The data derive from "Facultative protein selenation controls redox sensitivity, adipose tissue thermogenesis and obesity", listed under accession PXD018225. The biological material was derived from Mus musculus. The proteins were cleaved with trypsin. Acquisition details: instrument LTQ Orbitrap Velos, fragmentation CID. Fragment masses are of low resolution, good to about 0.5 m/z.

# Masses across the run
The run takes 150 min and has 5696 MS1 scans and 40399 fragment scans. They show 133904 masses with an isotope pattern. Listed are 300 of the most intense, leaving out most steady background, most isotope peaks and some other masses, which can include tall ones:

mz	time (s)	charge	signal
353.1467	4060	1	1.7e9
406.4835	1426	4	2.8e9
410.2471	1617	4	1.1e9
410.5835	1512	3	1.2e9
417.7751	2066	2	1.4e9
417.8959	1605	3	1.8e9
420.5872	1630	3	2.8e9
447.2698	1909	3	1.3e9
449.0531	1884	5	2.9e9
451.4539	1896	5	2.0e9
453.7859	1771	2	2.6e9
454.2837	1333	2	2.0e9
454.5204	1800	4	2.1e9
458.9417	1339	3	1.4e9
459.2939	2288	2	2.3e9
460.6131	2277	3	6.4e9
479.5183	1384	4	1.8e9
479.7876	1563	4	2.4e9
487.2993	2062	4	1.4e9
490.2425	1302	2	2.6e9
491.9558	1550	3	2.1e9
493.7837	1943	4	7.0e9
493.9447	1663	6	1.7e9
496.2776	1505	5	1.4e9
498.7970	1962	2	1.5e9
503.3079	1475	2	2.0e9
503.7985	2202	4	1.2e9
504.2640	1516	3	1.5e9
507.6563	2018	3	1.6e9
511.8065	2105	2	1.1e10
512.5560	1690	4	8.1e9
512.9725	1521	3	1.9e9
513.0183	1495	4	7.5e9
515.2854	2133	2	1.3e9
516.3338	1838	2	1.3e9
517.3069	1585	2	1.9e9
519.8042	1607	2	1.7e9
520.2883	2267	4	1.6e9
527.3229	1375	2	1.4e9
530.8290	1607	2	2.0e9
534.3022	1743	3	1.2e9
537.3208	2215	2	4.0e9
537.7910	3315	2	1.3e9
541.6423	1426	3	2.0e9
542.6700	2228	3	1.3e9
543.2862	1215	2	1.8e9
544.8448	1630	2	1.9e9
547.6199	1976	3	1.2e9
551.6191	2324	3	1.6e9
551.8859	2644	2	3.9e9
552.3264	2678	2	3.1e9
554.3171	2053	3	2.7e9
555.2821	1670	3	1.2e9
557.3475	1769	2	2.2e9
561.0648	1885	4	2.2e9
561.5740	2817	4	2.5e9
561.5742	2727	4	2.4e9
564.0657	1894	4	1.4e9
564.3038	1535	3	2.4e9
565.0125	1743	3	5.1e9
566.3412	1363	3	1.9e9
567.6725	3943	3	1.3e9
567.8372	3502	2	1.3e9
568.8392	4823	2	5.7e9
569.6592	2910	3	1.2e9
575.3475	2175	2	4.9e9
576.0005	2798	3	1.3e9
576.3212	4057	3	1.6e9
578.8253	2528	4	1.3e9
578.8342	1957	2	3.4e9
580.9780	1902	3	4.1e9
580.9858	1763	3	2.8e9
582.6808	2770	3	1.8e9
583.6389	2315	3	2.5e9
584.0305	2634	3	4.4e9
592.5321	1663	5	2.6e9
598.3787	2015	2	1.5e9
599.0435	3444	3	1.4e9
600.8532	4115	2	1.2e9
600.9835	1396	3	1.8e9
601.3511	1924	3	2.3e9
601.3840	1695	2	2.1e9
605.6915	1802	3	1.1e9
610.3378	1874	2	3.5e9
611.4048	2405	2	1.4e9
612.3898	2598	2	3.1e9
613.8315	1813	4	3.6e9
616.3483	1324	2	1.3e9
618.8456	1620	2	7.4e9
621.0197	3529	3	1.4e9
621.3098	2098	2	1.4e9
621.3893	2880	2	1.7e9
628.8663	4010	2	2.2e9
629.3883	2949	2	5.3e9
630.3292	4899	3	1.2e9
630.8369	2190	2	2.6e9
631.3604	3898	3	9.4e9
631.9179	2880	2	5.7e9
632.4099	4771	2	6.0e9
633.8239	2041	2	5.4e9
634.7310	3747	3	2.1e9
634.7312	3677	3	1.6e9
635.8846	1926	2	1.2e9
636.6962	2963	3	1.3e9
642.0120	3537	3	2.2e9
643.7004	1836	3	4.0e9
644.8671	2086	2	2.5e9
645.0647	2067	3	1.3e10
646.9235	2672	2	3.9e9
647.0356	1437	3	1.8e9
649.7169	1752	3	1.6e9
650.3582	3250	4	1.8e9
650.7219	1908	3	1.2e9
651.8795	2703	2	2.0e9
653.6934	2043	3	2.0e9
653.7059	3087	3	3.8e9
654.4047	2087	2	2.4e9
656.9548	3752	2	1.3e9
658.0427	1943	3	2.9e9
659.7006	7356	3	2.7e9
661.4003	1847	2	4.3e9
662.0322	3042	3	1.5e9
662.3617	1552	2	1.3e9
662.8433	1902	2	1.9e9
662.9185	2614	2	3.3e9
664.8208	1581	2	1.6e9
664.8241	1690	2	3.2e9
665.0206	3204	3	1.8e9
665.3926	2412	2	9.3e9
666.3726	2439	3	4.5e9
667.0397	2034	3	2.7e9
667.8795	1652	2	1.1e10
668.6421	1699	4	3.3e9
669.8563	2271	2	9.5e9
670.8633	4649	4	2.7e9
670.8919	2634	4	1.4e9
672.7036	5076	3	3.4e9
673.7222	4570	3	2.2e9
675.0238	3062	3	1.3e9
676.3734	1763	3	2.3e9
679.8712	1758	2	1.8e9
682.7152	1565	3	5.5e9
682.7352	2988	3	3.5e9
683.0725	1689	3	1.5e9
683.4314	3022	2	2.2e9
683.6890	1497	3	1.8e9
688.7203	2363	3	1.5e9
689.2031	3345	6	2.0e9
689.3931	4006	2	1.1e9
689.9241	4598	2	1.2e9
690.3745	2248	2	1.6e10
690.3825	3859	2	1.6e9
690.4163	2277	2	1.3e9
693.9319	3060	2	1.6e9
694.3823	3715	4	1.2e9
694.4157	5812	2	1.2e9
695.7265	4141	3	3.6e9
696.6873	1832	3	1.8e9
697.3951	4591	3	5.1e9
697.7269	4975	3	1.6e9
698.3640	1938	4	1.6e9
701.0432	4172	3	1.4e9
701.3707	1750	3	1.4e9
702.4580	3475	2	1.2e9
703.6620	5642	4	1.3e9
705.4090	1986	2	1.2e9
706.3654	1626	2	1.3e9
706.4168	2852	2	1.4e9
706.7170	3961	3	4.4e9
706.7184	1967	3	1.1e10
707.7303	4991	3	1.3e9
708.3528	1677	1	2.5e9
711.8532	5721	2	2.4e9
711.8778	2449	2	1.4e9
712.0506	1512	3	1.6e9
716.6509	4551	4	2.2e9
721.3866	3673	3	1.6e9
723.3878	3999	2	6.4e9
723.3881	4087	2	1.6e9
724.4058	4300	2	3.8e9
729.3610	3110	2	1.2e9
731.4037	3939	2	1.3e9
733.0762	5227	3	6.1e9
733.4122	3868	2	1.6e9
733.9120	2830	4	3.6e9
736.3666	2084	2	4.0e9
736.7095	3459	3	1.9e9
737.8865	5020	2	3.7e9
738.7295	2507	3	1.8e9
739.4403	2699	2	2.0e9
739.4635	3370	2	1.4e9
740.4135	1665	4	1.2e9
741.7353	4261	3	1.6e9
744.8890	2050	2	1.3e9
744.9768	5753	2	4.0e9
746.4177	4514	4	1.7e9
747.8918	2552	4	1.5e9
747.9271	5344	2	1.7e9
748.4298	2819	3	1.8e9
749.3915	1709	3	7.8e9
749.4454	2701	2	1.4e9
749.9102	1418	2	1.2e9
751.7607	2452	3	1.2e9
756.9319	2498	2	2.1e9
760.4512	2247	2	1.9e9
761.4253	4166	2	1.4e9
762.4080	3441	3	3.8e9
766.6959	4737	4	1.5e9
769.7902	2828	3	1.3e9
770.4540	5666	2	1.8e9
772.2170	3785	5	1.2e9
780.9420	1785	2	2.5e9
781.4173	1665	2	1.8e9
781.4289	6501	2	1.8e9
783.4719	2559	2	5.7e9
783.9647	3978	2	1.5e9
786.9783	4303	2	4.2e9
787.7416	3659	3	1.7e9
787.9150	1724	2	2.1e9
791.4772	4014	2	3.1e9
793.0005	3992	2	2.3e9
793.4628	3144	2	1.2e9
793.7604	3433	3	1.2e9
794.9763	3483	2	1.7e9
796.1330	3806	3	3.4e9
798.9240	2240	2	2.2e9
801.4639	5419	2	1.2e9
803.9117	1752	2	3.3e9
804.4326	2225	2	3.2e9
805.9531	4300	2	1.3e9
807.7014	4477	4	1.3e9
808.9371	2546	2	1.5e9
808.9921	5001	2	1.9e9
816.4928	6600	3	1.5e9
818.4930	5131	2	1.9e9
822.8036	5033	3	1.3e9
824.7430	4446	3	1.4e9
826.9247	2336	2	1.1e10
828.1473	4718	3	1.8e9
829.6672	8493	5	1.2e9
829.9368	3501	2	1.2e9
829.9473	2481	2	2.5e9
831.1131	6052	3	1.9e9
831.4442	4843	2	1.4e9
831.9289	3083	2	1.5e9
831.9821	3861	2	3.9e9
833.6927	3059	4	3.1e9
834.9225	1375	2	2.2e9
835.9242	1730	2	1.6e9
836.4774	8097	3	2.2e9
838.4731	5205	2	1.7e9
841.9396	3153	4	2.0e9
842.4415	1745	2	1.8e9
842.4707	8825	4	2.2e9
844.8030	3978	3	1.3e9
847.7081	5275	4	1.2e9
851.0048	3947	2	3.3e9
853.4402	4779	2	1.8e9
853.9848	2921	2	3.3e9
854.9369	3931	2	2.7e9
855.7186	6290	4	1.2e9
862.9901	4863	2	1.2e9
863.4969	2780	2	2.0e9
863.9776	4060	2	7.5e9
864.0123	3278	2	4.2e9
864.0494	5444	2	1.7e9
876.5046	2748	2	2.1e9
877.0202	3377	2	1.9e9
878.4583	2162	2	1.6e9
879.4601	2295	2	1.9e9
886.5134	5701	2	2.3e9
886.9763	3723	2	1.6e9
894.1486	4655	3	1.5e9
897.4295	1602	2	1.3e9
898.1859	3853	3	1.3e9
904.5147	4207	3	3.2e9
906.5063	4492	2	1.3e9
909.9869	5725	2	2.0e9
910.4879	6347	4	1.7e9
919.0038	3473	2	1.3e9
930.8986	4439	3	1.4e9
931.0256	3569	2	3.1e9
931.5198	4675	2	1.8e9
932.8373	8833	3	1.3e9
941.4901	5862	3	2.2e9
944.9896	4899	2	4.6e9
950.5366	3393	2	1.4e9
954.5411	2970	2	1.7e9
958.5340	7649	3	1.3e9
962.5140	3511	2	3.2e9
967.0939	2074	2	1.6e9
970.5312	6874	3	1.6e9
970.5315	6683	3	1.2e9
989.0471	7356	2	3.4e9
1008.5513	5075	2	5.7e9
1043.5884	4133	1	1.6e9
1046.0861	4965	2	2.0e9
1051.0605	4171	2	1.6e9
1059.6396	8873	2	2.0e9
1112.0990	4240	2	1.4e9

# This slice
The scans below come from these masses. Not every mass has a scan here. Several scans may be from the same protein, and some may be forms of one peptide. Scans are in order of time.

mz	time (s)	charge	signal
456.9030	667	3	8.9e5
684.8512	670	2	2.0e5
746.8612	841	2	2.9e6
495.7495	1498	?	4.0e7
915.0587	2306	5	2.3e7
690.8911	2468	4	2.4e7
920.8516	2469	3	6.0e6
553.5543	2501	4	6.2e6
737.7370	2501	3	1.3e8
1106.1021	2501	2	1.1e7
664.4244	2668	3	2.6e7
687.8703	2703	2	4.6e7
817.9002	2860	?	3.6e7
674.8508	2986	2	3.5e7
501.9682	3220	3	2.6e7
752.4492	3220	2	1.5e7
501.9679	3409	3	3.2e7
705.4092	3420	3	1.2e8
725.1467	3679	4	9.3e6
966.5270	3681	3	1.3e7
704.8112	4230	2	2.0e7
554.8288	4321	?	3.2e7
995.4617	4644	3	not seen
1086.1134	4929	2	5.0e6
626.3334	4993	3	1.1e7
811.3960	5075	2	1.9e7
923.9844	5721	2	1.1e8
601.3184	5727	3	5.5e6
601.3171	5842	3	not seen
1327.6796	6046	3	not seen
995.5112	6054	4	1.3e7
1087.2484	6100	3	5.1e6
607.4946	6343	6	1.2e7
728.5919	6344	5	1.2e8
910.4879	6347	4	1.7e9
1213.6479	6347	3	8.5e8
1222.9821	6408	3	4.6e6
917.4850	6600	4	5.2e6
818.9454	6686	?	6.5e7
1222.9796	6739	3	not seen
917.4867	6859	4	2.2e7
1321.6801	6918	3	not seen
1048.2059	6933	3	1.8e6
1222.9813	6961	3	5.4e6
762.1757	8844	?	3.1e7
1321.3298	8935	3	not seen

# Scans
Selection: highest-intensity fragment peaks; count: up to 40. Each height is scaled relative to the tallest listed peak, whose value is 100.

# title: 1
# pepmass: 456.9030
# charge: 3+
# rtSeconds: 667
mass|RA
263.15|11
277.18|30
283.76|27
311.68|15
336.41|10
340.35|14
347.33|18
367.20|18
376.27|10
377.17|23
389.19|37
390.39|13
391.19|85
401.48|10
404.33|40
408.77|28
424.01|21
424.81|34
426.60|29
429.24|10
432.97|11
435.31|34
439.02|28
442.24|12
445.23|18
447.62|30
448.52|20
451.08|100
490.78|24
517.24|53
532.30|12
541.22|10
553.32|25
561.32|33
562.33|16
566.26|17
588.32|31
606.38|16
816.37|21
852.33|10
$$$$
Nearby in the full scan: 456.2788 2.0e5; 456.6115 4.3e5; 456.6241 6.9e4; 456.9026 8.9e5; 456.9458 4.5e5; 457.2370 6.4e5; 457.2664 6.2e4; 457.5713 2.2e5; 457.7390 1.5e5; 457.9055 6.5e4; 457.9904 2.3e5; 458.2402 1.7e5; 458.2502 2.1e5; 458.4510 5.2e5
Fragment assignments: 277.18 b(3)++, 367.20 b(1), 389.19 y(3), 391.19 b(4)++, 408.77 y(6)++, 426.60 b(5)++, 451.08 precursor-H2O+++, 490.78 b(6)++, 517.24 y(4), 532.30 b(7)-H2O++, 541.22 b(7)++, 553.32 b(3), 588.32 y(5), 816.37 y(6), 852.33 b(5)
Hits:
1. [TMT6plex]-HGEC[Nethylmaleimide]AQTIR: 0.99

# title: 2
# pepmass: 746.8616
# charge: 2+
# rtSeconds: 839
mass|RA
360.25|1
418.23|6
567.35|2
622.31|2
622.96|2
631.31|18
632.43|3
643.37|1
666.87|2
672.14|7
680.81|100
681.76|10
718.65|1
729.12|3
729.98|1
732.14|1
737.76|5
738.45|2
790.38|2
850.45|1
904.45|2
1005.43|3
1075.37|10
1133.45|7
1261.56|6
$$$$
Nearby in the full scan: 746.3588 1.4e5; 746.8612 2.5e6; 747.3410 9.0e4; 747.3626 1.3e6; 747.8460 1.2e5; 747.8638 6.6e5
Fragment assignments: 360.25 y(3), 418.23 b(2), 643.37 b(4), 737.76 precursor-H2O++, 790.38 b(5), 904.45 b(6), 1005.43 b(7), 1075.37 y(9), 1133.45 b(8), 1261.56 b(9)
Hits:
1. [TMT6plex]-GMPQM[Oxidation]NTQQVN: 0.99

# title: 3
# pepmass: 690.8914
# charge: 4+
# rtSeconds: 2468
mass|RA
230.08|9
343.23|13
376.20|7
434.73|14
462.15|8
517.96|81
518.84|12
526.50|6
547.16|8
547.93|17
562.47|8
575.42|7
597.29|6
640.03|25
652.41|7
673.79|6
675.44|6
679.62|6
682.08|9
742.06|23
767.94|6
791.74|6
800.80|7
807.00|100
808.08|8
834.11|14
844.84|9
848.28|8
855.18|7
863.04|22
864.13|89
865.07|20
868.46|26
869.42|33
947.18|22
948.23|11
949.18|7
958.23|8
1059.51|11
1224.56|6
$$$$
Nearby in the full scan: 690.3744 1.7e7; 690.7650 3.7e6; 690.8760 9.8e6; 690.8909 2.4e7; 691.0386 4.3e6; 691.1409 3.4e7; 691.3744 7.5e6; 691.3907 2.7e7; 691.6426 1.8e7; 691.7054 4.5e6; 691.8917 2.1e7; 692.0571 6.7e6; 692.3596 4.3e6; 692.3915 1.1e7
Fragment assignments: 343.23 b(1), 434.73 b(4)++, 517.96 y(8)++, 547.93 b(6)++, 575.42 y(9)++, 597.29 b(7)++, 640.03 y(10)++, 742.06 b(10)++, 834.11 y(14)++, 863.04 b(19)+++, 864.13 b(12)++, 868.46 b(4), 947.18 y(16)++, 1059.51 b(15)++
Hits:
1. [TMT6plex]-LPAK[TMT6plex]PEVSSDEDVQYRVITR: 0.99

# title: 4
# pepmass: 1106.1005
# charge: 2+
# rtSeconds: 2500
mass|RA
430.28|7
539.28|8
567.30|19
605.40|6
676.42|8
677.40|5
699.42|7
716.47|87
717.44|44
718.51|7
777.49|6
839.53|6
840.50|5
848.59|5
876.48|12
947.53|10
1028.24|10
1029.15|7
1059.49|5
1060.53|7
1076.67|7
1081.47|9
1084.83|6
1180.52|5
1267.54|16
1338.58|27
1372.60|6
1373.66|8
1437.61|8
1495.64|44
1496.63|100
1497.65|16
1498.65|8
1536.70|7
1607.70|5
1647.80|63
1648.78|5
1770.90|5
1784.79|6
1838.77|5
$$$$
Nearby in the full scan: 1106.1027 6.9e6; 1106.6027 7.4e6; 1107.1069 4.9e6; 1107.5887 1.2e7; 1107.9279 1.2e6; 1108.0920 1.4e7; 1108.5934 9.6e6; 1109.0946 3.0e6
Fragment assignments: 605.40 b(3), 676.42 b(4), 677.40 b(4) M+1, 699.42 y(4)-NH3, 716.47 y(4), 717.44 y(4) M+1, 839.53 b(5), 876.48 y(13)-H2O++, 1059.49 b(7), 1372.60 y(10), 1495.64 b(11)
Hits:
1. [TMT6plex]-VLYAYGYYTGDPSK[TMT6plex]R: 0.90

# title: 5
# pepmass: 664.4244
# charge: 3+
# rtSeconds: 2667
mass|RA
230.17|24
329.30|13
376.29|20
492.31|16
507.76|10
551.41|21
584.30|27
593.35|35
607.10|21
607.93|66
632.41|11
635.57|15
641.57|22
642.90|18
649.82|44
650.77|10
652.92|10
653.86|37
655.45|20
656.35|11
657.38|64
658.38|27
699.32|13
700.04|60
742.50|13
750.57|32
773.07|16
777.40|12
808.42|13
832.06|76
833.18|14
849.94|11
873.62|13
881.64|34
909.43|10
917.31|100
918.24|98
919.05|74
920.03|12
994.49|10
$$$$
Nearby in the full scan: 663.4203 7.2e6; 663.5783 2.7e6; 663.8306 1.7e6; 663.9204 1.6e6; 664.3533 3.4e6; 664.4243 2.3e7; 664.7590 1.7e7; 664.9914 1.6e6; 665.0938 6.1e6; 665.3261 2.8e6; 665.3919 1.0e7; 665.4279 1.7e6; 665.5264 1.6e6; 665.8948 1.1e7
Fragment assignments: 329.30 b(1), 376.29 y(1), 492.31 b(2), 507.76 y(5)++, 551.41 y(6)++, 593.35 b(3), 607.93 y(7)++, 657.38 y(4), 658.38 y(4) M+1, 700.04 y(9)++, 750.57 y(10)++, 773.07 b(10)++, 777.40 b(5), 808.42 b(11)++, 832.06 y(11)++
Hits:
1. [TMT6plex]-VYTPSISK[TMT6plex]PLAK[TMT6plex]: 0.99

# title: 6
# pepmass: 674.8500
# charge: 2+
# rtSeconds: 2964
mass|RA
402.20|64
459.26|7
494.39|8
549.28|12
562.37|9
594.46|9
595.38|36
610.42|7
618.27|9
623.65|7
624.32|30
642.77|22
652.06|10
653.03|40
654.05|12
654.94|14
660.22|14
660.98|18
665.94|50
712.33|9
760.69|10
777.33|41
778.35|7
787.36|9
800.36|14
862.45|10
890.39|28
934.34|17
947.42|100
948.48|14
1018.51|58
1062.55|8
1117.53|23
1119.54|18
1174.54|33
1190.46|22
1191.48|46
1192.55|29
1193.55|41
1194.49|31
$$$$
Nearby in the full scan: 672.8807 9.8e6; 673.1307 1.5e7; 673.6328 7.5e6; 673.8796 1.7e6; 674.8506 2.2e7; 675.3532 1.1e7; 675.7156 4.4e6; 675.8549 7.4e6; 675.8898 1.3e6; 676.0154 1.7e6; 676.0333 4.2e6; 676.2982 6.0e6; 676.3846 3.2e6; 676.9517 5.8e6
Fragment assignments: 402.20 b(2), 459.26 y(4), 549.28 b(3), 665.94 precursor-H2O++, 777.33 b(4), 778.35 b(4) M+1, 800.36 y(6), 862.45 a(5), 890.39 b(5), 947.42 y(7), 948.48 y(7) M+1, 1018.51 b(6), 1062.55 y(8), 1117.53 b(7), 1174.54 b(8)
Hits:
1. [TMT6plex]-GDFC[Nethylmaleimide]IQVGR: 0.99

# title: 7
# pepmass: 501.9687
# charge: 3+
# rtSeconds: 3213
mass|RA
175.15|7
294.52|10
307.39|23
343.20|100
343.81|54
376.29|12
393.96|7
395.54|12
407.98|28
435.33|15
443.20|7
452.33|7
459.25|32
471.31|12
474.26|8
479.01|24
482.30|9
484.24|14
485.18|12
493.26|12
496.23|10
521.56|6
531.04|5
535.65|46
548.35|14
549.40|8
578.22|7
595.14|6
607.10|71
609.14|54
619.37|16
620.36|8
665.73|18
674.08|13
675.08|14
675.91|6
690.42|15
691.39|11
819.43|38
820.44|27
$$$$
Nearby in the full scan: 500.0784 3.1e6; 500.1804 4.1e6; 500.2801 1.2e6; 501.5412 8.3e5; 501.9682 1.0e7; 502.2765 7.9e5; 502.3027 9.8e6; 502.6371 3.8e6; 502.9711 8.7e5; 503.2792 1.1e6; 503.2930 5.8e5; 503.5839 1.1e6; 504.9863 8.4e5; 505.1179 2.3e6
Fragment assignments: 175.15 y(1), 343.20 b(4)++, 407.98 b(5)++, 435.33 y(3), 443.20 b(6)++, 471.31 a(2), 479.01 b(7)++, 482.30 b(2)-NH3, 496.23 precursor-H2O+++, 535.65 b(8)++, 548.35 y(4), 609.14 b(9)++, 619.37 y(5), 620.36 y(5) M+1, 665.73 b(10)++, 690.42 y(6), 819.43 y(7)
Hits:
1. [TMT6plex]-RLADEAALFLR: 0.99

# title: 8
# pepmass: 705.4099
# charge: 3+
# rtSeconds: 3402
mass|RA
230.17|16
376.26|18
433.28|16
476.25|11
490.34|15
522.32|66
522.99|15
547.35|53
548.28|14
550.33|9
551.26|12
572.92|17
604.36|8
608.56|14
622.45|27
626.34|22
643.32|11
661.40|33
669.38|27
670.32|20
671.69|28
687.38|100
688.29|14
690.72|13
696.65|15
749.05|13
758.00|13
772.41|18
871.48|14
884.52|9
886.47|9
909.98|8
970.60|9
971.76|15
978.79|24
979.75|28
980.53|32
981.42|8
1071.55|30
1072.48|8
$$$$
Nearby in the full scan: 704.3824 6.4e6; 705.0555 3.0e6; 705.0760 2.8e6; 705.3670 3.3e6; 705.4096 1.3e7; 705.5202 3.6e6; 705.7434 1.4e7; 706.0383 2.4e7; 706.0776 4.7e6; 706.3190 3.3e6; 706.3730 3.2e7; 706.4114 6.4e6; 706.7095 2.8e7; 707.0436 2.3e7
Fragment assignments: 522.32 b(4)++, 572.92 b(5)++, 622.45 b(6)++, 749.05 b(9)-H2O++, 758.00 b(9)++, 772.41 y(8), 871.48 y(9), 884.52 b(12)-H2O++, 886.47 y(14)++, 970.60 y(10) or b(14)++, 1071.55 y(11), 1072.48 y(11) M+1
Hits:
1. [TMT6plex]-LK[TMT6plex]C[Nethylmaleimide]DTVVTAISAGPR: 0.99

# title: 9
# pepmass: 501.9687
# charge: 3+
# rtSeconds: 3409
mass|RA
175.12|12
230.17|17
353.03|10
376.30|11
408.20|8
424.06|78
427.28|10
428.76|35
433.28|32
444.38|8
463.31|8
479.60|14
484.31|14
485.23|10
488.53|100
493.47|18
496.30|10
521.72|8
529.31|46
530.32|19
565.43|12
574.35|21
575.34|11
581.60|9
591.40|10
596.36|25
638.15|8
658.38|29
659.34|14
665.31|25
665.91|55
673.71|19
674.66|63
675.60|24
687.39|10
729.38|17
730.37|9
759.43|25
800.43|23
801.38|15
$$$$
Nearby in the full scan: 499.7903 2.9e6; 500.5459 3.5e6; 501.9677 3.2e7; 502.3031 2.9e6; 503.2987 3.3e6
Fragment assignments: 175.12 y(1), 353.03 y(5)++, 424.06 y(7)++, 427.28 y(3)-NH3, 444.38 y(3), 488.53 y(8)++, 496.30 precursor-H2O+++, 521.72 b(8)-H2O++, 529.31 b(3), 530.32 b(3) M+1, 574.35 y(4)-NH3, 581.60 y(10)++, 591.40 y(4), 658.38 b(4), 659.34 b(4) M+1, 665.31 b(10)++, 687.39 y(5)-NH3, 729.38 b(5), 730.37 b(5) M+1, 800.43 b(6), 801.38 b(6) M+1
Hits:
1. [TMT6plex]-LADEAALFLRR: 0.99

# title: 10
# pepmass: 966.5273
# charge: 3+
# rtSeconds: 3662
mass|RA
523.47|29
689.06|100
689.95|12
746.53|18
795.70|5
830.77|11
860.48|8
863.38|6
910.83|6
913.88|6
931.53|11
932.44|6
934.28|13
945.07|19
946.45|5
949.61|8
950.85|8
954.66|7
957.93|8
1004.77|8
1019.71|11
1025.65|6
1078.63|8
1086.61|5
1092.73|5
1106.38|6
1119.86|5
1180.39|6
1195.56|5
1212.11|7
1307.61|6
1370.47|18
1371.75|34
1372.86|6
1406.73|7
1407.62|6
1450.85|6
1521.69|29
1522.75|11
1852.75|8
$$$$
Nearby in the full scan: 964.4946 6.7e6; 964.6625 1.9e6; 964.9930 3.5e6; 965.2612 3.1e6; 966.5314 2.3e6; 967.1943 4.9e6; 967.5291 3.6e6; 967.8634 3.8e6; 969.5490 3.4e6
Fragment assignments: 523.47 y(6)++, 689.06 y(9)++, 746.53 y(10)++, 910.83 y(13)++, 931.53 b(6), 932.44 b(6) M+1, 1019.71 y(15)++, 1078.63 b(7), 1119.86 y(17)++, 1307.61 b(9), 1406.73 b(10), 1407.62 b(10) M+1, 1521.69 b(11), 1522.75 b(11) M+1, 1852.75 b(14)
Hits:
1. [TMT6plex]-TC[Nethylmaleimide]TTVAFTQVN[Deamidated]SEDK[TMT6plex]GALAK[TMT6plex]: 0.90

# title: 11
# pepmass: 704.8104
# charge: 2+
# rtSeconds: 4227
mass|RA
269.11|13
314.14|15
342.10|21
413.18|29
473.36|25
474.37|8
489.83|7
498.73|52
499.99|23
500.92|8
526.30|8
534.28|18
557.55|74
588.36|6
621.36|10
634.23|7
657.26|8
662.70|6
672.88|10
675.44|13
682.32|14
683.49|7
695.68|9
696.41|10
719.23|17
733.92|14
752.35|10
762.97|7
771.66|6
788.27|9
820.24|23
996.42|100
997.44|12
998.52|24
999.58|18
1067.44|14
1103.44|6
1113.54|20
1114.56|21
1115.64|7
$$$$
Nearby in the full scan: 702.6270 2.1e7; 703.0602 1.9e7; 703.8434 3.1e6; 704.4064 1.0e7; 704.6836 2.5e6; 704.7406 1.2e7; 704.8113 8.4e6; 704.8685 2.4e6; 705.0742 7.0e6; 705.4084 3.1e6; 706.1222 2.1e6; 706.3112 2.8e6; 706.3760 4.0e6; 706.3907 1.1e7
Fragment assignments: 314.14 a(2), 342.10 b(2), 413.18 b(3), 489.83 y(8)-H2O++, 498.73 y(8)++, 534.28 y(4), 621.36 y(5), 657.26 b(5), 695.68 precursor-H2O++, 752.35 y(6), 788.27 b(6), 996.42 y(8), 997.44 y(8) M+1, 1067.44 y(9), 1103.44 b(9)
Hits:
1. C[Nethylmaleimide]LAPM[Oxidation]MSEVMR: 0.65
2. C[Nethylmaleimide]LAP[Oxidation]MMSEVMR: 0.30
The fragments leave the site open.

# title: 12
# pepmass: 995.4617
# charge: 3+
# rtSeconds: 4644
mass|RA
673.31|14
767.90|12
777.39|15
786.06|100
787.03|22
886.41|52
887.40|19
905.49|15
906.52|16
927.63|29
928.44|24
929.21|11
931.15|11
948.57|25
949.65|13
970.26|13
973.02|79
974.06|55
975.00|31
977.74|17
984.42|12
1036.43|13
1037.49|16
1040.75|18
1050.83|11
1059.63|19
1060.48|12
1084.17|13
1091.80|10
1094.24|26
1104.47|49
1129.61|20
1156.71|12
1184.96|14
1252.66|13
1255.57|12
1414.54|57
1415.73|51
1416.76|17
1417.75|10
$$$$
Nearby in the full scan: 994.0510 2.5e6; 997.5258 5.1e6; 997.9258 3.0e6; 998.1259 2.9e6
Fragment assignments: 786.06 y(12)++, 886.41 y(21)+++, 905.49 y(6), 906.52 b(14)++, 948.57 b(6), 949.65 b(6) M+1, 1036.43 y(7), 1040.75 b(16)++, 1414.54 b(10), 1415.73 b(10) M+1
Hits:
1. [TMT6plex]-VEYPVMYSTDPENGHMFNC[Nethylmaleimide]IQR: 0.60

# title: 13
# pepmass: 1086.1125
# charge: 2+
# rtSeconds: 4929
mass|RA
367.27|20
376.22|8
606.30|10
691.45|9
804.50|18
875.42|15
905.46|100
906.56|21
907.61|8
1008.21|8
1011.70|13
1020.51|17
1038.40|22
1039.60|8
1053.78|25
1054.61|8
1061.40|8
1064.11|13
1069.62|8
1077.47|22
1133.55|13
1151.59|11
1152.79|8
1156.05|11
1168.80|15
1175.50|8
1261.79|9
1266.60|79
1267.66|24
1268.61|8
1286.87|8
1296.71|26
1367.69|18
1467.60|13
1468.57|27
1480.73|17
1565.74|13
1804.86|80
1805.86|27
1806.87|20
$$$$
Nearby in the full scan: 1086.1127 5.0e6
Fragment assignments: 367.27 b(1), 376.22 y(1), 606.30 y(3), 691.45 b(4), 804.50 b(5), 875.42 b(6), 905.46 y(6), 906.56 y(6) M+1, 1020.51 y(7), 1038.40 b(7), 1133.55 y(8), 1151.59 b(8), 1266.60 b(9), 1267.66 b(9) M+1, 1296.71 y(9), 1367.69 y(10), 1480.73 y(11), 1565.74 b(12), 1804.86 y(14), 1805.86 y(14) M+1
Hits:
1. [TMT6plex]-HPNILAYIDGLETEK[TMT6plex]: 0.99

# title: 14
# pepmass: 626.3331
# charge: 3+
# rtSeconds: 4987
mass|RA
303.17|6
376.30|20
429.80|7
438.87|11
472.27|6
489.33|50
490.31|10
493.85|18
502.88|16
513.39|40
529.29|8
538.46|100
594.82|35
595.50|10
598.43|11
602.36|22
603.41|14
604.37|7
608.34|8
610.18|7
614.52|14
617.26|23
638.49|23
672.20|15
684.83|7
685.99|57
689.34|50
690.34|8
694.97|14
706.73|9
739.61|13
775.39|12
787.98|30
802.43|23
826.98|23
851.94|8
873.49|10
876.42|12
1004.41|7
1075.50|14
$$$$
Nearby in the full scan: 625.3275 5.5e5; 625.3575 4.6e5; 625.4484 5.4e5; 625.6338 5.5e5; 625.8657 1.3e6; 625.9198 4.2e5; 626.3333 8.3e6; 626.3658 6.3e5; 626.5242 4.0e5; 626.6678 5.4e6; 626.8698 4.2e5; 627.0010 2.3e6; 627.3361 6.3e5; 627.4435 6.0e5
Fragment assignments: 303.17 y(2), 438.87 b(6)++, 489.33 y(3), 490.31 y(3) M+1, 493.85 b(7)-H2O++, 502.88 b(7)++, 529.29 b(8)-H2O++, 538.46 b(8)++, 594.82 b(9)++, 602.36 y(4), 638.49 b(10)++, 685.99 b(11)-H2O++, 689.34 y(5), 690.34 y(5) M+1, 775.39 b(5), 787.98 b(12)++, 802.43 y(6), 851.94 b(13)++, 873.49 y(7), 876.42 b(6), 1004.41 b(7), 1075.50 b(8)
Hits:
1. [TMT6plex]-LEMGDTQALSLWQR: 0.99

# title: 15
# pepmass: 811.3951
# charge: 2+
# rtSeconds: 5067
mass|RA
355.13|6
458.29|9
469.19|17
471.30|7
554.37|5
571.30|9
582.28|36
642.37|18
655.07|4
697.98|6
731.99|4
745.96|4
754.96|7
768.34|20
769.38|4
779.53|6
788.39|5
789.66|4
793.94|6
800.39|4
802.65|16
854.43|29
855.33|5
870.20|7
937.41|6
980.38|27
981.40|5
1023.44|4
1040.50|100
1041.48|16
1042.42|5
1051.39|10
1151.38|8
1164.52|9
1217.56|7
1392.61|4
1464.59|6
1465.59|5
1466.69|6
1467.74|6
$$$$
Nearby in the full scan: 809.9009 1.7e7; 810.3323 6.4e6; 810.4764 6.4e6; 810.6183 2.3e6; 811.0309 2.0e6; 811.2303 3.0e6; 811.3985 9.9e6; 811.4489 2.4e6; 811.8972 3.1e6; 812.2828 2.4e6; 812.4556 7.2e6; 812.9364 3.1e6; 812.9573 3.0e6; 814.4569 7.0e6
Fragment assignments: 458.29 b(1), 571.30 b(2), 642.37 b(3), 802.65 precursor-H2O++, 980.38 y(8), 981.40 y(8) M+1, 1051.39 y(9), 1164.52 y(10), 1217.56 b(8)
Hits:
1. [TMT6plex]-C[Nethylmaleimide]LAPMMSEVMR: 0.99

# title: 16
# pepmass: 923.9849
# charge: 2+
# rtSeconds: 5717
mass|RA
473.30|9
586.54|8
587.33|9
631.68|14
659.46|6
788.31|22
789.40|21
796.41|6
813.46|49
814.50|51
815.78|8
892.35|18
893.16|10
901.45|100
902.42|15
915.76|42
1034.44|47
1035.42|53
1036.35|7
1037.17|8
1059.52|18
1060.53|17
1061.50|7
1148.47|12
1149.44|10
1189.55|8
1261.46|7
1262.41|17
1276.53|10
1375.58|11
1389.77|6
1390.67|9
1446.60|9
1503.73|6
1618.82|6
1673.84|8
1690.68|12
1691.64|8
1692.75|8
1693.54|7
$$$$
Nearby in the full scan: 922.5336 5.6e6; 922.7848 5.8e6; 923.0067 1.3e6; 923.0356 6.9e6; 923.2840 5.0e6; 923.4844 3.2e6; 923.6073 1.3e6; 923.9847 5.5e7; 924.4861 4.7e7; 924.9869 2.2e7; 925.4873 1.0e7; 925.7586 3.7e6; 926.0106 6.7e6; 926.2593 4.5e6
Fragment assignments: 473.30 y(4), 659.46 b(4), 788.31 b(5), 796.41 y(7)-NH3, 813.46 y(7), 901.45 b(6)-H2O, 915.76 precursor-NH3++, 1034.44 b(7), 1059.52 y(9), 1148.47 b(8), 1149.44 b(8) M+1, 1261.46 b(9), 1389.77 y(12)
Hits:
1. [TMT6plex]-S[Formyl]LNSEMDNILANLR: 0.65
2. [TMT6plex]-SLNS[Formyl]EMDNILANLR: 0.20
The fragments leave the site open.

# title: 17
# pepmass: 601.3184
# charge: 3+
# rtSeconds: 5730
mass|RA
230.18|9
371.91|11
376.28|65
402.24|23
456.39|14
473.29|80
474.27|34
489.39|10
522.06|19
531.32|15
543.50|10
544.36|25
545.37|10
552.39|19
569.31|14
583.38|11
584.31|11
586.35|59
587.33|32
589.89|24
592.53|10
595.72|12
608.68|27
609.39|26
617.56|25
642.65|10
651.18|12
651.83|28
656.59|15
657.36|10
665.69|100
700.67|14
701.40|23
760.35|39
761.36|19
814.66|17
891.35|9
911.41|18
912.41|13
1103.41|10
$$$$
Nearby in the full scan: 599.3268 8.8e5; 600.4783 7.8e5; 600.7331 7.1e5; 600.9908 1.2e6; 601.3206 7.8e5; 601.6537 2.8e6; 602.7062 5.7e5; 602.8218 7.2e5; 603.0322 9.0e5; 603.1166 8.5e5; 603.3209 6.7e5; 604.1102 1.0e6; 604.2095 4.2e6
Fragment assignments: 402.24 y(3), 456.39 y(8)++, 473.29 y(4), 474.27 y(4) M+1, 522.06 y(9)++, 544.36 b(3), 545.37 b(3) M+1, 552.39 b(8)++, 569.31 y(5)-NH3, 586.35 y(5), 608.68 b(9)++, 665.69 b(10)++, 760.35 b(5), 761.36 b(5) M+1, 814.66 b(13)++, 891.35 b(6), 911.41 y(8), 912.41 y(8) M+1, 1103.41 b(8)
Hits:
1. [TMT6plex]-SLNSEMDN[Ammonia-loss]ILANLR: 0.70

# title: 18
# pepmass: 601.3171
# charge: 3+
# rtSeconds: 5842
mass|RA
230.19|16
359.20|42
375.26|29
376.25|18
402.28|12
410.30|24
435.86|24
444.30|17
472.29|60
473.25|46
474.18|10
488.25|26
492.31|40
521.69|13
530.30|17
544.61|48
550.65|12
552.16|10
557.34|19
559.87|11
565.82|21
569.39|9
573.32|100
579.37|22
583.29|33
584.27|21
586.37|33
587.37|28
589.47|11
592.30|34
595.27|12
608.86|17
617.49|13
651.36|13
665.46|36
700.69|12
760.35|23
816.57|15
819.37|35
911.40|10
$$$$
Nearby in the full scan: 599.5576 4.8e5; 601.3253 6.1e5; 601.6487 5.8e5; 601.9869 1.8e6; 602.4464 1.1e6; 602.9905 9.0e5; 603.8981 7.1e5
Fragment assignments: 402.28 y(3), 521.69 y(9)++, 552.16 b(8)++, 569.39 y(5)-NH3, 586.37 y(5), 608.86 b(9)++, 665.46 b(10)++, 700.69 b(11)++, 760.35 b(5), 911.40 y(8)
Hits:
1. [TMT6plex]-SLNSEMDN[Ammonia-loss]ILANLR: 0.35

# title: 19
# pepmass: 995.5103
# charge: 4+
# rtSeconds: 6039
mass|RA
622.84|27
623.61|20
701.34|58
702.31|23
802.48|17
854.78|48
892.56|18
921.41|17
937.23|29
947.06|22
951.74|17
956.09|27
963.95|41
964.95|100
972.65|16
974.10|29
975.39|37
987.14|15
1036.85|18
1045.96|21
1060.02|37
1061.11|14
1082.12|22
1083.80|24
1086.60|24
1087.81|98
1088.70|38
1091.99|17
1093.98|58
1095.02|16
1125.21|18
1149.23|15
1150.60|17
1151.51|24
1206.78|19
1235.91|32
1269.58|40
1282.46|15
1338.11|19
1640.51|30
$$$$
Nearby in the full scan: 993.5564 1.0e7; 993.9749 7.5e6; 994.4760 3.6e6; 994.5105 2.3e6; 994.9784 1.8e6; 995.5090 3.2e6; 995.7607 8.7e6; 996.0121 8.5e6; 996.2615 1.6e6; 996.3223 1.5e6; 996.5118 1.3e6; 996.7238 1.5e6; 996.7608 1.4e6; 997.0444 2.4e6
Fragment assignments: 622.84 b(8)++, 701.34 y(6), 702.31 y(6) M+1, 802.48 y(7), 937.23 b(13)++, 972.65 b(14)++, 1036.85 b(16)++, 1093.98 b(17)++, 1150.60 b(18)++, 1338.11 b(21)++
Hits:
1. [TMT6plex]-SAVLISSK[TMT6plex]PGC[Nethylmaleimide]FVAGADINM[Oxidation]LSSC[Nethylmaleimide]TTPQEATR: 0.90

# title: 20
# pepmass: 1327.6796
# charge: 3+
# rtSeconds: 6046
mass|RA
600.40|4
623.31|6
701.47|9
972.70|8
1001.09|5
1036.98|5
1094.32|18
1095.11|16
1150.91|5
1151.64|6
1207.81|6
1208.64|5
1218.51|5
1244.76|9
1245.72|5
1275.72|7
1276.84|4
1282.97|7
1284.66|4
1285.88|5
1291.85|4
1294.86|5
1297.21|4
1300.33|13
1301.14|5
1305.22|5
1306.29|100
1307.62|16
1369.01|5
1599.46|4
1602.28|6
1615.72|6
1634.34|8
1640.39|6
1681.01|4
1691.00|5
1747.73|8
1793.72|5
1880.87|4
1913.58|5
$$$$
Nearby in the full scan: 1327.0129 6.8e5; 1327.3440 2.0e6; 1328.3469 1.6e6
Fragment assignments: 600.40 b(4), 701.47 y(6), 972.70 b(14)++, 1001.09 b(15)++, 1094.32 b(17)++, 1150.91 b(18)++, 1207.81 b(19)++, 1218.51 y(10), 1244.76 b(8), 1245.72 b(8) M+1
Hits:
1. [TMT6plex]-SAVLISSK[TMT6plex]PGC[Nethylmaleimide]FVAGADINM[Oxidation]LSSC[Nethylmaleimide]TTPQEATR selected as M+2: 0.50
2. [TMT6plex]-SAVLISSK[TMT6plex]PGC[Nethylmaleimide]FVAGADIN[Deamidated]M[Oxidation]LSSC[Nethylmaleimide]TTPQEATR selected as M+1: 0.40
Deamidation and a 13C precursor both add about 1 Da.

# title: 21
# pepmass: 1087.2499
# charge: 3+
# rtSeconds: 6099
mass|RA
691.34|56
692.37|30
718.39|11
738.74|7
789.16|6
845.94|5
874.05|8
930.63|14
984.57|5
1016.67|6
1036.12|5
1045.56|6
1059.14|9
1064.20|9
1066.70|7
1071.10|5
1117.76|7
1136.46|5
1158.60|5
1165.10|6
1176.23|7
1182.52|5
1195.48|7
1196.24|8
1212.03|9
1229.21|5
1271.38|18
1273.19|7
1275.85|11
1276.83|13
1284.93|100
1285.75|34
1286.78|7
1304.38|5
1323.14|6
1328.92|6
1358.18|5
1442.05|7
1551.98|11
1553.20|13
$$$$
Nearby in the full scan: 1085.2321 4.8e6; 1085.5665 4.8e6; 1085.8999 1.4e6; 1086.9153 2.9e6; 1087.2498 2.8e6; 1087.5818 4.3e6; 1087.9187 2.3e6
Fragment assignments: 691.34 y(7), 692.37 y(7) M+1, 718.39 b(4), 874.05 b(12)++, 930.63 b(13)++, 1066.70 b(16)++, 1271.38 y(23)++, 1275.85 b(20)-H2O++, 1284.93 b(20)++, 1328.92 y(24)++, 1442.05 y(26)++
Hits:
1. [TMT6plex]-FIIDNTK[TMT6plex]GQTLGLGNTSFSDPFTGGGR selected as M+1: 0.90

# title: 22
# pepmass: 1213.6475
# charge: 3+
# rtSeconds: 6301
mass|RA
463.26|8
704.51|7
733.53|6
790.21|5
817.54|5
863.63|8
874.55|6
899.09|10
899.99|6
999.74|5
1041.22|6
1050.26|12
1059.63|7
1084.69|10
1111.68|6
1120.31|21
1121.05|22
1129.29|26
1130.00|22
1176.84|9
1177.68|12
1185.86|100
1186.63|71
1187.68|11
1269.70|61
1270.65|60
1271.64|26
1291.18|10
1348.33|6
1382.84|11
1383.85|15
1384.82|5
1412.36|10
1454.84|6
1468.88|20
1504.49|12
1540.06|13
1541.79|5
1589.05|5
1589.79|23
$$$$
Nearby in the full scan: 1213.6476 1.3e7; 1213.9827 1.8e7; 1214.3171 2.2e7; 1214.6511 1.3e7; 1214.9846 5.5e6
Fragment assignments: 463.26 y(2), 704.51 y(5), 733.53 b(10)++, 790.21 b(11)++, 817.54 y(6), 863.63 b(12)++, 874.55 b(6), 899.09 b(13)++, 999.74 b(15)++, 1050.26 b(16)++, 1059.63 y(8), 1084.69 b(17)-H2O++, 1129.29 b(18)++, 1185.86 b(19)++, 1269.70 y(10), 1270.65 y(10) M+1, 1382.84 y(11), 1589.05 b(27)++
Hits:
1. [TMT6plex]-EVESVTPEHC[Nethylmaleimide]IFASNTSALPINQIAAVSK[TMT6plex]: 0.99

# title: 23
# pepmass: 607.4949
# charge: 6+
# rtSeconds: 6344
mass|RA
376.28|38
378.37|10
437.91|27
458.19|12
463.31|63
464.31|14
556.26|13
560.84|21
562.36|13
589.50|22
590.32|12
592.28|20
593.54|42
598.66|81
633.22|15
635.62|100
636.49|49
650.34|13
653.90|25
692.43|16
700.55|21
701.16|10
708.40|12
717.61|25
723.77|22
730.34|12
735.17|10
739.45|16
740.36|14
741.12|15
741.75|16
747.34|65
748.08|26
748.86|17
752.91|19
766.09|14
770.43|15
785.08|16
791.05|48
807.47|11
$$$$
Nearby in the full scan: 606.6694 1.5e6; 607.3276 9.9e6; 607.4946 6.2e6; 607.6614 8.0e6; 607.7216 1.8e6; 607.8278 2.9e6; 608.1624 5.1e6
Fragment assignments: 376.28 y(1), 458.19 b(2), 463.31 y(2), 464.31 y(2) M+1, 562.36 y(3), 633.22 y(4), 635.62 y(10)++
Hits:
1. [TMT6plex]-EVESVTPEHC[Nethylmaleimide]IFASNTSALPINQIAAVSK[TMT6plex] selected as M+1: 0.85

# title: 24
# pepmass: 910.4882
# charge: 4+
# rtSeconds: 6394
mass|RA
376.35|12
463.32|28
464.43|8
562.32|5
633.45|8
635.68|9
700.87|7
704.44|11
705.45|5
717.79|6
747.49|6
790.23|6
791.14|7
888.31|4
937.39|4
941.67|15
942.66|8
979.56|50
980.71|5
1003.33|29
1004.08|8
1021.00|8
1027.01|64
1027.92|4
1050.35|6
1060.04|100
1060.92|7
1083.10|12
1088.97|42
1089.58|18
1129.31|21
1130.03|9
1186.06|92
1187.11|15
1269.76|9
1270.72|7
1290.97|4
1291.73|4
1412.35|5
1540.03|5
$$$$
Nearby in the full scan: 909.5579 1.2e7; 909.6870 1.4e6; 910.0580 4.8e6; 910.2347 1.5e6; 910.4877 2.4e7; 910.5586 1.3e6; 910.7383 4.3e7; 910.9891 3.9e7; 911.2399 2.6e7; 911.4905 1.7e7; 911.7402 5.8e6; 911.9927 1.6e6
Same neutral mass as scan 22, in a different charge state, but 2 min later. Shared peaks include that scan's b(16)++, b(18)++, b(19)++, y(2), y(5) and y(10).
Fragment assignments: 376.35 y(1), 463.32 y(2), 464.43 y(2) M+1, 562.32 y(3), 633.45 y(4), 635.68 y(10)++, 704.44 y(5), 705.45 y(5) M+1, 1050.35 b(16)++, 1129.31 b(18)++, 1186.06 b(19)++, 1269.76 y(10), 1290.97 b(21)++
Hits:
1. [TMT6plex]-EVESVTPEHC[Nethylmaleimide]IFASNTSALPINQIAAVSK[TMT6plex]: 0.90

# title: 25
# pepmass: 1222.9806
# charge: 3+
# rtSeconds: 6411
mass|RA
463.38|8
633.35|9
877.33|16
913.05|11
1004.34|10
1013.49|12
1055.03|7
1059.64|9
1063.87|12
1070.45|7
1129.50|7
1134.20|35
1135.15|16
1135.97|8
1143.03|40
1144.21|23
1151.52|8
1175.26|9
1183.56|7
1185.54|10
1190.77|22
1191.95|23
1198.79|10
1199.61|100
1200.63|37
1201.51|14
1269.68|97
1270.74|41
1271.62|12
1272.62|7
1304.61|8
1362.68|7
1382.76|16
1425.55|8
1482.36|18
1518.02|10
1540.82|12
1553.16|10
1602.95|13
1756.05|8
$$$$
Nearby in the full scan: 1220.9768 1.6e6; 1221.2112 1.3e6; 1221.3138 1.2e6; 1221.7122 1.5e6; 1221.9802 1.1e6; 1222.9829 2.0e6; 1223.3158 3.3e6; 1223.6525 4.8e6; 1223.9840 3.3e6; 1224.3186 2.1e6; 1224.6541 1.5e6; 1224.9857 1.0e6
Against scan 24, this peptide measures about 28.00 Da heavier. The peaks in common include scan 24's y(2), y(4) and y(10). Shifted by that mass, divided by the ion's charge: that scan's b(16)++ to 1063.87, b(18)++ to 1143.03, b(19)++ to 1199.61, b(21)++ to 1304.61.
Fragment assignments: 463.38 y(2), 633.35 y(4), 877.33 b(12)++, 913.05 b(13)++ or y(16)-H2O++, 1004.34 b(15)-H2O++, 1013.49 b(15)++, 1055.03 b(16)-H2O++, 1059.64 y(8), 1063.87 b(16)++, 1070.45 y(27)+++, 1134.20 b(18)-H2O++, 1143.03 b(18)++, 1190.77 b(19)-H2O++, 1199.61 b(19)++, 1269.68 y(10), 1270.74 y(10) M+1, 1304.61 b(21)++, 1382.76 y(11), 1425.55 b(23)++, 1482.36 b(24)++, 1518.02 b(25)++, 1540.82 y(13) or y(26)++, 1553.16 b(26)++, 1602.95 b(27)++, 1756.05 y(15)
Hits:
1. [TMT6plex]-EVES[Formyl]VTPEHC[Nethylmaleimide]IFASNTSALPINQIAAVSK[TMT6plex]: 0.55
2. [TMT6plex]-EVESVT[Formyl]PEHC[Nethylmaleimide]IFASNTSALPINQIAAVSK[TMT6plex]: 0.25
The fragments leave the site open.

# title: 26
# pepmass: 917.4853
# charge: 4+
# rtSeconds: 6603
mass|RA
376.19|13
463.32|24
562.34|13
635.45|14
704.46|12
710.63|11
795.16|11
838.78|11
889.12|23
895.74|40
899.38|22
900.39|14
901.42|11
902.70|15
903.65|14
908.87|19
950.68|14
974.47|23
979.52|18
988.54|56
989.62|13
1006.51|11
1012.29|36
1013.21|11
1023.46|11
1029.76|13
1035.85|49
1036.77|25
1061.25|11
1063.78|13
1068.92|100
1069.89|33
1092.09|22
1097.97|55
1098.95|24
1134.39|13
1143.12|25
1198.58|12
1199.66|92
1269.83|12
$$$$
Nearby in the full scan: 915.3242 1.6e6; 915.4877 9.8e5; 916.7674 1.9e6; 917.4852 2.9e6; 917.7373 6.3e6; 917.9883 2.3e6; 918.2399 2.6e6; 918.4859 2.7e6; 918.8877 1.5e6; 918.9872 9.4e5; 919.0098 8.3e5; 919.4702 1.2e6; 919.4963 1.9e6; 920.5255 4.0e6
Fragment assignments: no ion series assigned
Hits: unknown

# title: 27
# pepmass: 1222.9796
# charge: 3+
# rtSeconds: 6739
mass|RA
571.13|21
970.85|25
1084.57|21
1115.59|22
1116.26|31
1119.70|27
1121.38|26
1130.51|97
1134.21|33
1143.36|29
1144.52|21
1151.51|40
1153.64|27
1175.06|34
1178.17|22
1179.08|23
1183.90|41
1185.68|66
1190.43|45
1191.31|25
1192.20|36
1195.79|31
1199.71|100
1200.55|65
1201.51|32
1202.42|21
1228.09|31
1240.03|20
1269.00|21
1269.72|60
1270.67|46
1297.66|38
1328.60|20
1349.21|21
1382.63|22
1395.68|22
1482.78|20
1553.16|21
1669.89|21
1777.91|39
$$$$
Fragment assignments: 1134.21 b(18)-H2O++, 1143.36 b(18)++, 1199.71 b(19)++, 1269.72 y(10), 1270.67 y(10) M+1, 1382.63 y(11), 1553.16 b(26)++
Hits:
1. [TMT6plex]-EVES[Formyl]VTPEHC[Nethylmaleimide]IFASNTSALPINQIAAVSK[TMT6plex]: 0.15
2. [TMT6plex]-EVESVT[Formyl]PEHC[Nethylmaleimide]IFASNTSALPINQIAAVSK[TMT6plex]: 0.05
3. [TMT6plex]-EVESVTPEHC[Nethylmaleimide]IFASNTS[Formyl]ALPINQIAAVSK[TMT6plex]: 0.05
4. [TMT6plex]-EVESVTPEHC[Nethylmaleimide]IFAS[Formyl]NTSALPINQIAAVSK[TMT6plex]: 0.05
The fragments leave the site open.

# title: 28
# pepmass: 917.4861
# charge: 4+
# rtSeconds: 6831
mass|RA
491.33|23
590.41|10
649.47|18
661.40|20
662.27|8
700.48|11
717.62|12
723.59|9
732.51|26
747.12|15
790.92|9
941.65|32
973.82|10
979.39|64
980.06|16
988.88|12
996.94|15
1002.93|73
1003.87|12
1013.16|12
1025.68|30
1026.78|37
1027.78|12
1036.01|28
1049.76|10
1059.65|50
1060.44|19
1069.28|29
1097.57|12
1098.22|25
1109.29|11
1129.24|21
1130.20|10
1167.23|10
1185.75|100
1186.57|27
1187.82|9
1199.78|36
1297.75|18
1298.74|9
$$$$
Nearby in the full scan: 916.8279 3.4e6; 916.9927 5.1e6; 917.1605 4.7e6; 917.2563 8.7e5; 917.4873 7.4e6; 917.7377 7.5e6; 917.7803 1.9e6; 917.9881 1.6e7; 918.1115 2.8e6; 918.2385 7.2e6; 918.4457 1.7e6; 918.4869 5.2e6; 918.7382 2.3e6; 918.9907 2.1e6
Fragment assignments: 491.33 y(2), 590.41 y(3), 649.47 y(10)++, 661.40 y(4), 662.27 y(4) M+1, 732.51 y(5), 973.82 y(7), 1129.24 b(18)++, 1185.75 b(19)++, 1297.75 y(10), 1298.74 y(10) M+1
Hits:
1. [TMT6plex]-EVESVTPEHC[Nethylmaleimide]IFASNTSALPINQIAAVS[Formyl]K[TMT6plex]: 0.40

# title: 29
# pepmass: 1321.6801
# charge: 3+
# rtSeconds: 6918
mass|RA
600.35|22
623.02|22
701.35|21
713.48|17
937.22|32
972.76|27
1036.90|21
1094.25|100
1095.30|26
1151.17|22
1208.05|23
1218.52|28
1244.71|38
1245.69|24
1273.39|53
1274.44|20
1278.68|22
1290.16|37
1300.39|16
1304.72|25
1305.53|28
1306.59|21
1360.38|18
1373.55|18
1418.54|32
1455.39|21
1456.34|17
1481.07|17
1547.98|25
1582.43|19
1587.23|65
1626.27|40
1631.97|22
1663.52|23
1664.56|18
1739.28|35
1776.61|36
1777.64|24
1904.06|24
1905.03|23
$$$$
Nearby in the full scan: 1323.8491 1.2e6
Compared with scan 19, the neutral mass is about 15.99 Da lighter. Shared peaks include scan 19's b(8)++, b(13)++, b(17)++ and y(6).
Fragment assignments: 600.35 b(4), 623.02 b(8)++, 701.35 y(6), 713.48 b(5), 937.22 b(13)++, 972.76 b(14)++ or y(17)-H2O++, 1036.90 y(19)-H2O++ or b(16)++, 1094.25 b(17)++, 1208.05 b(19)++, 1218.52 y(10), 1244.71 b(8), 1245.69 b(8) M+1, 1273.39 b(20)++, 1305.53 y(11), 1306.59 y(11) M+1, 1360.38 y(24)++, 1373.55 b(22)++, 1418.54 y(12), 1582.43 y(26)++, 1626.27 y(27)++, 1631.97 b(26)++, 1663.52 y(14), 1664.56 y(14) M+1, 1739.28 y(29)++, 1776.61 y(15), 1777.64 y(15) M+1
Hits:
1. [TMT6plex]-SAVLISSK[TMT6plex]PGC[Nethylmaleimide]FVAGADINMLSSC[Nethylmaleimide]TTPQEATR: 0.99

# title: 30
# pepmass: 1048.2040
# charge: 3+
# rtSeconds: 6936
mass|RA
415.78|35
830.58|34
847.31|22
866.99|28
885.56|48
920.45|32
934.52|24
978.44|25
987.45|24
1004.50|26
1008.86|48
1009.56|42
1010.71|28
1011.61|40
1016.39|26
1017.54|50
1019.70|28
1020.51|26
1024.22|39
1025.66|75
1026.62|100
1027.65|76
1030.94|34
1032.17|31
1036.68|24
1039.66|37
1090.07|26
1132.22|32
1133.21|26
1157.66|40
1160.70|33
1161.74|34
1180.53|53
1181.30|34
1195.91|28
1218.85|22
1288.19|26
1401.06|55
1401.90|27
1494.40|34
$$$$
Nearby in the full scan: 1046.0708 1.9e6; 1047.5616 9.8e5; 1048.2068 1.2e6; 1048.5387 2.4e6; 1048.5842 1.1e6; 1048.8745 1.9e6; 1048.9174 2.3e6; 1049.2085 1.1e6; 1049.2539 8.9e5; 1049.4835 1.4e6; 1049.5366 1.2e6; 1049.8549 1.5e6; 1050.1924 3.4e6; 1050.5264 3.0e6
Fragment assignments: no ion series assigned
Hits: not identified

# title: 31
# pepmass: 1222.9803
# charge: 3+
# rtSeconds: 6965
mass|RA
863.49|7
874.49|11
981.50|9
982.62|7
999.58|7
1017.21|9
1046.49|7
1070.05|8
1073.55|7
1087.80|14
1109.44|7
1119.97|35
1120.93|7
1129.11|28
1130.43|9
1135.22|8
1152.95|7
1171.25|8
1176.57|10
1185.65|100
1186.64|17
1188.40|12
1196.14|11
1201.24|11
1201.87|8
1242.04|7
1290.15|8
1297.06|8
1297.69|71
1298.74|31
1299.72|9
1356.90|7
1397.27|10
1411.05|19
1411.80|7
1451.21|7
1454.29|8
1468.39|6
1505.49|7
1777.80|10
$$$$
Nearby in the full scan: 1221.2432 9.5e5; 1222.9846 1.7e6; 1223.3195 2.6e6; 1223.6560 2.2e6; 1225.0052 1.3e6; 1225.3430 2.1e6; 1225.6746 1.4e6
Fragment assignments: 863.49 b(12)++, 874.49 b(6), 999.58 b(15)++, 1087.80 y(8), 1119.97 b(18)-H2O++, 1129.11 b(18)++, 1176.57 b(19)-H2O++, 1185.65 b(19)++, 1297.69 y(10), 1298.74 y(10) M+1, 1397.27 y(23)++, 1411.05 y(11), 1411.80 b(23)++, 1468.39 b(24)++
Hits:
1. [TMT6plex]-EVESVTPEHC[Nethylmaleimide]IFASNTSALPINQIAAVS[Formyl]K[TMT6plex]: 0.35

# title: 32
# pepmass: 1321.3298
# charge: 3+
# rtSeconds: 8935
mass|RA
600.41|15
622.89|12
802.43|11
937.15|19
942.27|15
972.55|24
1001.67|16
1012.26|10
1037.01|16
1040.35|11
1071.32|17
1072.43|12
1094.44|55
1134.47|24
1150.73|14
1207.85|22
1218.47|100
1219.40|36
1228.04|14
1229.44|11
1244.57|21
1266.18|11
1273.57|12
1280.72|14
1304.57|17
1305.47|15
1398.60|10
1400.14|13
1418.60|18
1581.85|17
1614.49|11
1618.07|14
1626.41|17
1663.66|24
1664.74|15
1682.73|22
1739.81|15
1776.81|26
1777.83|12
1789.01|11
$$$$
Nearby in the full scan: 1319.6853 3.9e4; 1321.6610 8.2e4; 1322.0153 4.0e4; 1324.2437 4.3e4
Fragment assignments: 600.41 b(4), 622.89 b(8)++, 802.43 y(7), 937.15 b(13)++, 972.55 b(14)++ or y(17)-H2O++, 1037.01 b(16)++ or y(19)-NH3++, 1094.44 b(17)++, 1150.73 b(18)++, 1218.47 y(10), 1219.40 y(10) M+1, 1273.57 y(22)-H2O++, 1305.47 y(11), 1418.60 y(12), 1581.85 y(26)++
Hits:
1. [TMT6plex]-SAVLISSK[TMT6plex]PGC[Nethylmaleimide]FVAGADIN[Ammonia-loss]M[Oxidation]LSSC[Nethylmaleimide]TTPQEATR: 0.35

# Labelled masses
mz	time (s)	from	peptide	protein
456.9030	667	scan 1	[TMT6plex]-HGEC[Nethylmaleimide]AQTIR	Plaa
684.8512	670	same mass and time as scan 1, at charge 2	[TMT6plex]-HGEC[Nethylmaleimide]AQTIR	Plaa
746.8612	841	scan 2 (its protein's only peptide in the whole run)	[TMT6plex]-GMPQM[Oxidation]NTQQVN	Caprin1 (rests on one peptide)
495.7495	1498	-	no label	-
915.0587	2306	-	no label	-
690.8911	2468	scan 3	[TMT6plex]-LPAK[TMT6plex]PEVSSDEDVQYRVITR	Hadha
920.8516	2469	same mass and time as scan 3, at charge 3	[TMT6plex]-LPAK[TMT6plex]PEVSSDEDVQYRVITR	Hadha
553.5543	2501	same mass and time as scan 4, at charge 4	[TMT6plex]-VLYAYGYYTGDPSK[TMT6plex]R	Mgst3
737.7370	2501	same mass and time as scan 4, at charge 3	[TMT6plex]-VLYAYGYYTGDPSK[TMT6plex]R	Mgst3
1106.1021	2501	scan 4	[TMT6plex]-VLYAYGYYTGDPSK[TMT6plex]R	Mgst3
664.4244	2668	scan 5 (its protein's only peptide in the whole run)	[TMT6plex]-VYTPSISK[TMT6plex]PLAK[TMT6plex]	Cdkal1 (rests on one peptide)
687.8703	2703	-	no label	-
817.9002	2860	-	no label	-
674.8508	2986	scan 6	[TMT6plex]-GDFC[Nethylmaleimide]IQVGR	Nme2 (or a close relative)
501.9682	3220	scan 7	[TMT6plex]-RLADEAALFLR	Sts
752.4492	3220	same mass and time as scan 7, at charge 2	[TMT6plex]-RLADEAALFLR	Sts
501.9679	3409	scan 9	[TMT6plex]-LADEAALFLRR	Sts
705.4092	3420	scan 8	[TMT6plex]-LK[TMT6plex]C[Nethylmaleimide]DTVVTAISAGPR	Rars2
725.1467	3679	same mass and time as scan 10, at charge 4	[TMT6plex]-TC[Nethylmaleimide]TTVAFTQVN[Deamidated]SEDK[TMT6plex]GALAK[TMT6plex]	Rpl7a
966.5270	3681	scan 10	[TMT6plex]-TC[Nethylmaleimide]TTVAFTQVN[Deamidated]SEDK[TMT6plex]GALAK[TMT6plex]	Rpl7a
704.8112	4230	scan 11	C[Nethylmaleimide]LAPM[Oxidation]MSEVMR (site uncertain)	Hadha
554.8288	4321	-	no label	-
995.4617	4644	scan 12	[TMT6plex]-VEYPVMYSTDPENGHMFNC[Nethylmaleimide]IQR (uncertain)	Mgst3, if the peptide is right
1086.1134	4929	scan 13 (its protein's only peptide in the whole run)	[TMT6plex]-HPNILAYIDGLETEK[TMT6plex]	Scyl1 (rests on one peptide)
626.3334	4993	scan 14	[TMT6plex]-LEMGDTQALSLWQR	Rars2
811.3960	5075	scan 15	[TMT6plex]-C[Nethylmaleimide]LAPMMSEVMR	Hadha
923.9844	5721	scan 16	[TMT6plex]-S[Formyl]LNSEMDNILANLR (site uncertain)	Hadha
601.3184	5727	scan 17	[TMT6plex]-SLNSEMDN[Ammonia-loss]ILANLR (uncertain)	Hadha, if the peptide is right
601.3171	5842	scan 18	[TMT6plex]-SLNSEMDN[Ammonia-loss]ILANLR (only a guess)	Hadha, if the peptide is right
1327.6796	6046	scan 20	[TMT6plex]-SAVLISSK[TMT6plex]PGC[Nethylmaleimide]FVAGADINM[Oxidation]LSSC[Nethylmaleimide]TTPQEATR selected as M+2 (uncertain)	Hadha
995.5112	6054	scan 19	[TMT6plex]-SAVLISSK[TMT6plex]PGC[Nethylmaleimide]FVAGADINM[Oxidation]LSSC[Nethylmaleimide]TTPQEATR	Hadha
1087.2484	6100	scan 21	[TMT6plex]-FIIDNTK[TMT6plex]GQTLGLGNTSFSDPFTGGGR selected as M+1	Plaa
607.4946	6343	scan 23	[TMT6plex]-EVESVTPEHC[Nethylmaleimide]IFASNTSALPINQIAAVSK[TMT6plex] selected as M+1	Hadha
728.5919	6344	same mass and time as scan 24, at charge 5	[TMT6plex]-EVESVTPEHC[Nethylmaleimide]IFASNTSALPINQIAAVSK[TMT6plex]	Hadha
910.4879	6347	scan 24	[TMT6plex]-EVESVTPEHC[Nethylmaleimide]IFASNTSALPINQIAAVSK[TMT6plex]	Hadha
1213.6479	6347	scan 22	[TMT6plex]-EVESVTPEHC[Nethylmaleimide]IFASNTSALPINQIAAVSK[TMT6plex]	Hadha
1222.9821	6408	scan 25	[TMT6plex]-EVES[Formyl]VTPEHC[Nethylmaleimide]IFASNTSALPINQIAAVSK[TMT6plex] (uncertain)	Hadha, if the peptide is right
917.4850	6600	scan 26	no label	-
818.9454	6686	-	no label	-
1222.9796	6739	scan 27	[TMT6plex]-EVES[Formyl]VTPEHC[Nethylmaleimide]IFASNTSALPINQIAAVSK[TMT6plex] (only a guess)	Hadha, if the peptide is right
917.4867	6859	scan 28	[TMT6plex]-EVESVTPEHC[Nethylmaleimide]IFASNTSALPINQIAAVS[Formyl]K[TMT6plex] (only a guess)	Hadha, if the peptide is right
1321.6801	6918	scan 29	[TMT6plex]-SAVLISSK[TMT6plex]PGC[Nethylmaleimide]FVAGADINMLSSC[Nethylmaleimide]TTPQEATR	Hadha
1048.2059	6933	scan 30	no label	-
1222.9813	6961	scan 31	[TMT6plex]-EVESVTPEHC[Nethylmaleimide]IFASNTSALPINQIAAVS[Formyl]K[TMT6plex] (only a guess)	Hadha, if the peptide is right
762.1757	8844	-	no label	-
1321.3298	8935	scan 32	[TMT6plex]-SAVLISSK[TMT6plex]PGC[Nethylmaleimide]FVAGADIN[Ammonia-loss]M[Oxidation]LSSC[Nethylmaleimide]TTPQEATR (only a guess)	Hadha, if the peptide is right

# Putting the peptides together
- Scans 1 and 21: 2 peptides of Phospholipase A-2-activating protein (Plaa, P27612). These scans cover residues 260-268 and 450-476 of its 794 residues.
- Scans 3, 11, 15, 16, 19, 20, 22, 23, 24 and 29: 5 peptides of Trifunctional enzyme subunit alpha, mitochondrial (Hadha, Q8BMS1). These scans cover residues 87-118, 461-489, 550-560 and 647-680 of its 763 residues. Scans 17, 18, 25, 27, 28, 31 and 32 may belong here too.
- Scans 7 and 9: 2 peptides of Steryl-sulfatase (Sts, P50427). These scans cover residues 271-282 of its 624 residues.
- Scans 8 and 14: 2 peptides of Probable arginine--tRNA ligase, mitochondrial (Rars2, Q3U186). These scans cover residues 72-86 and 230-243 of its 578 residues.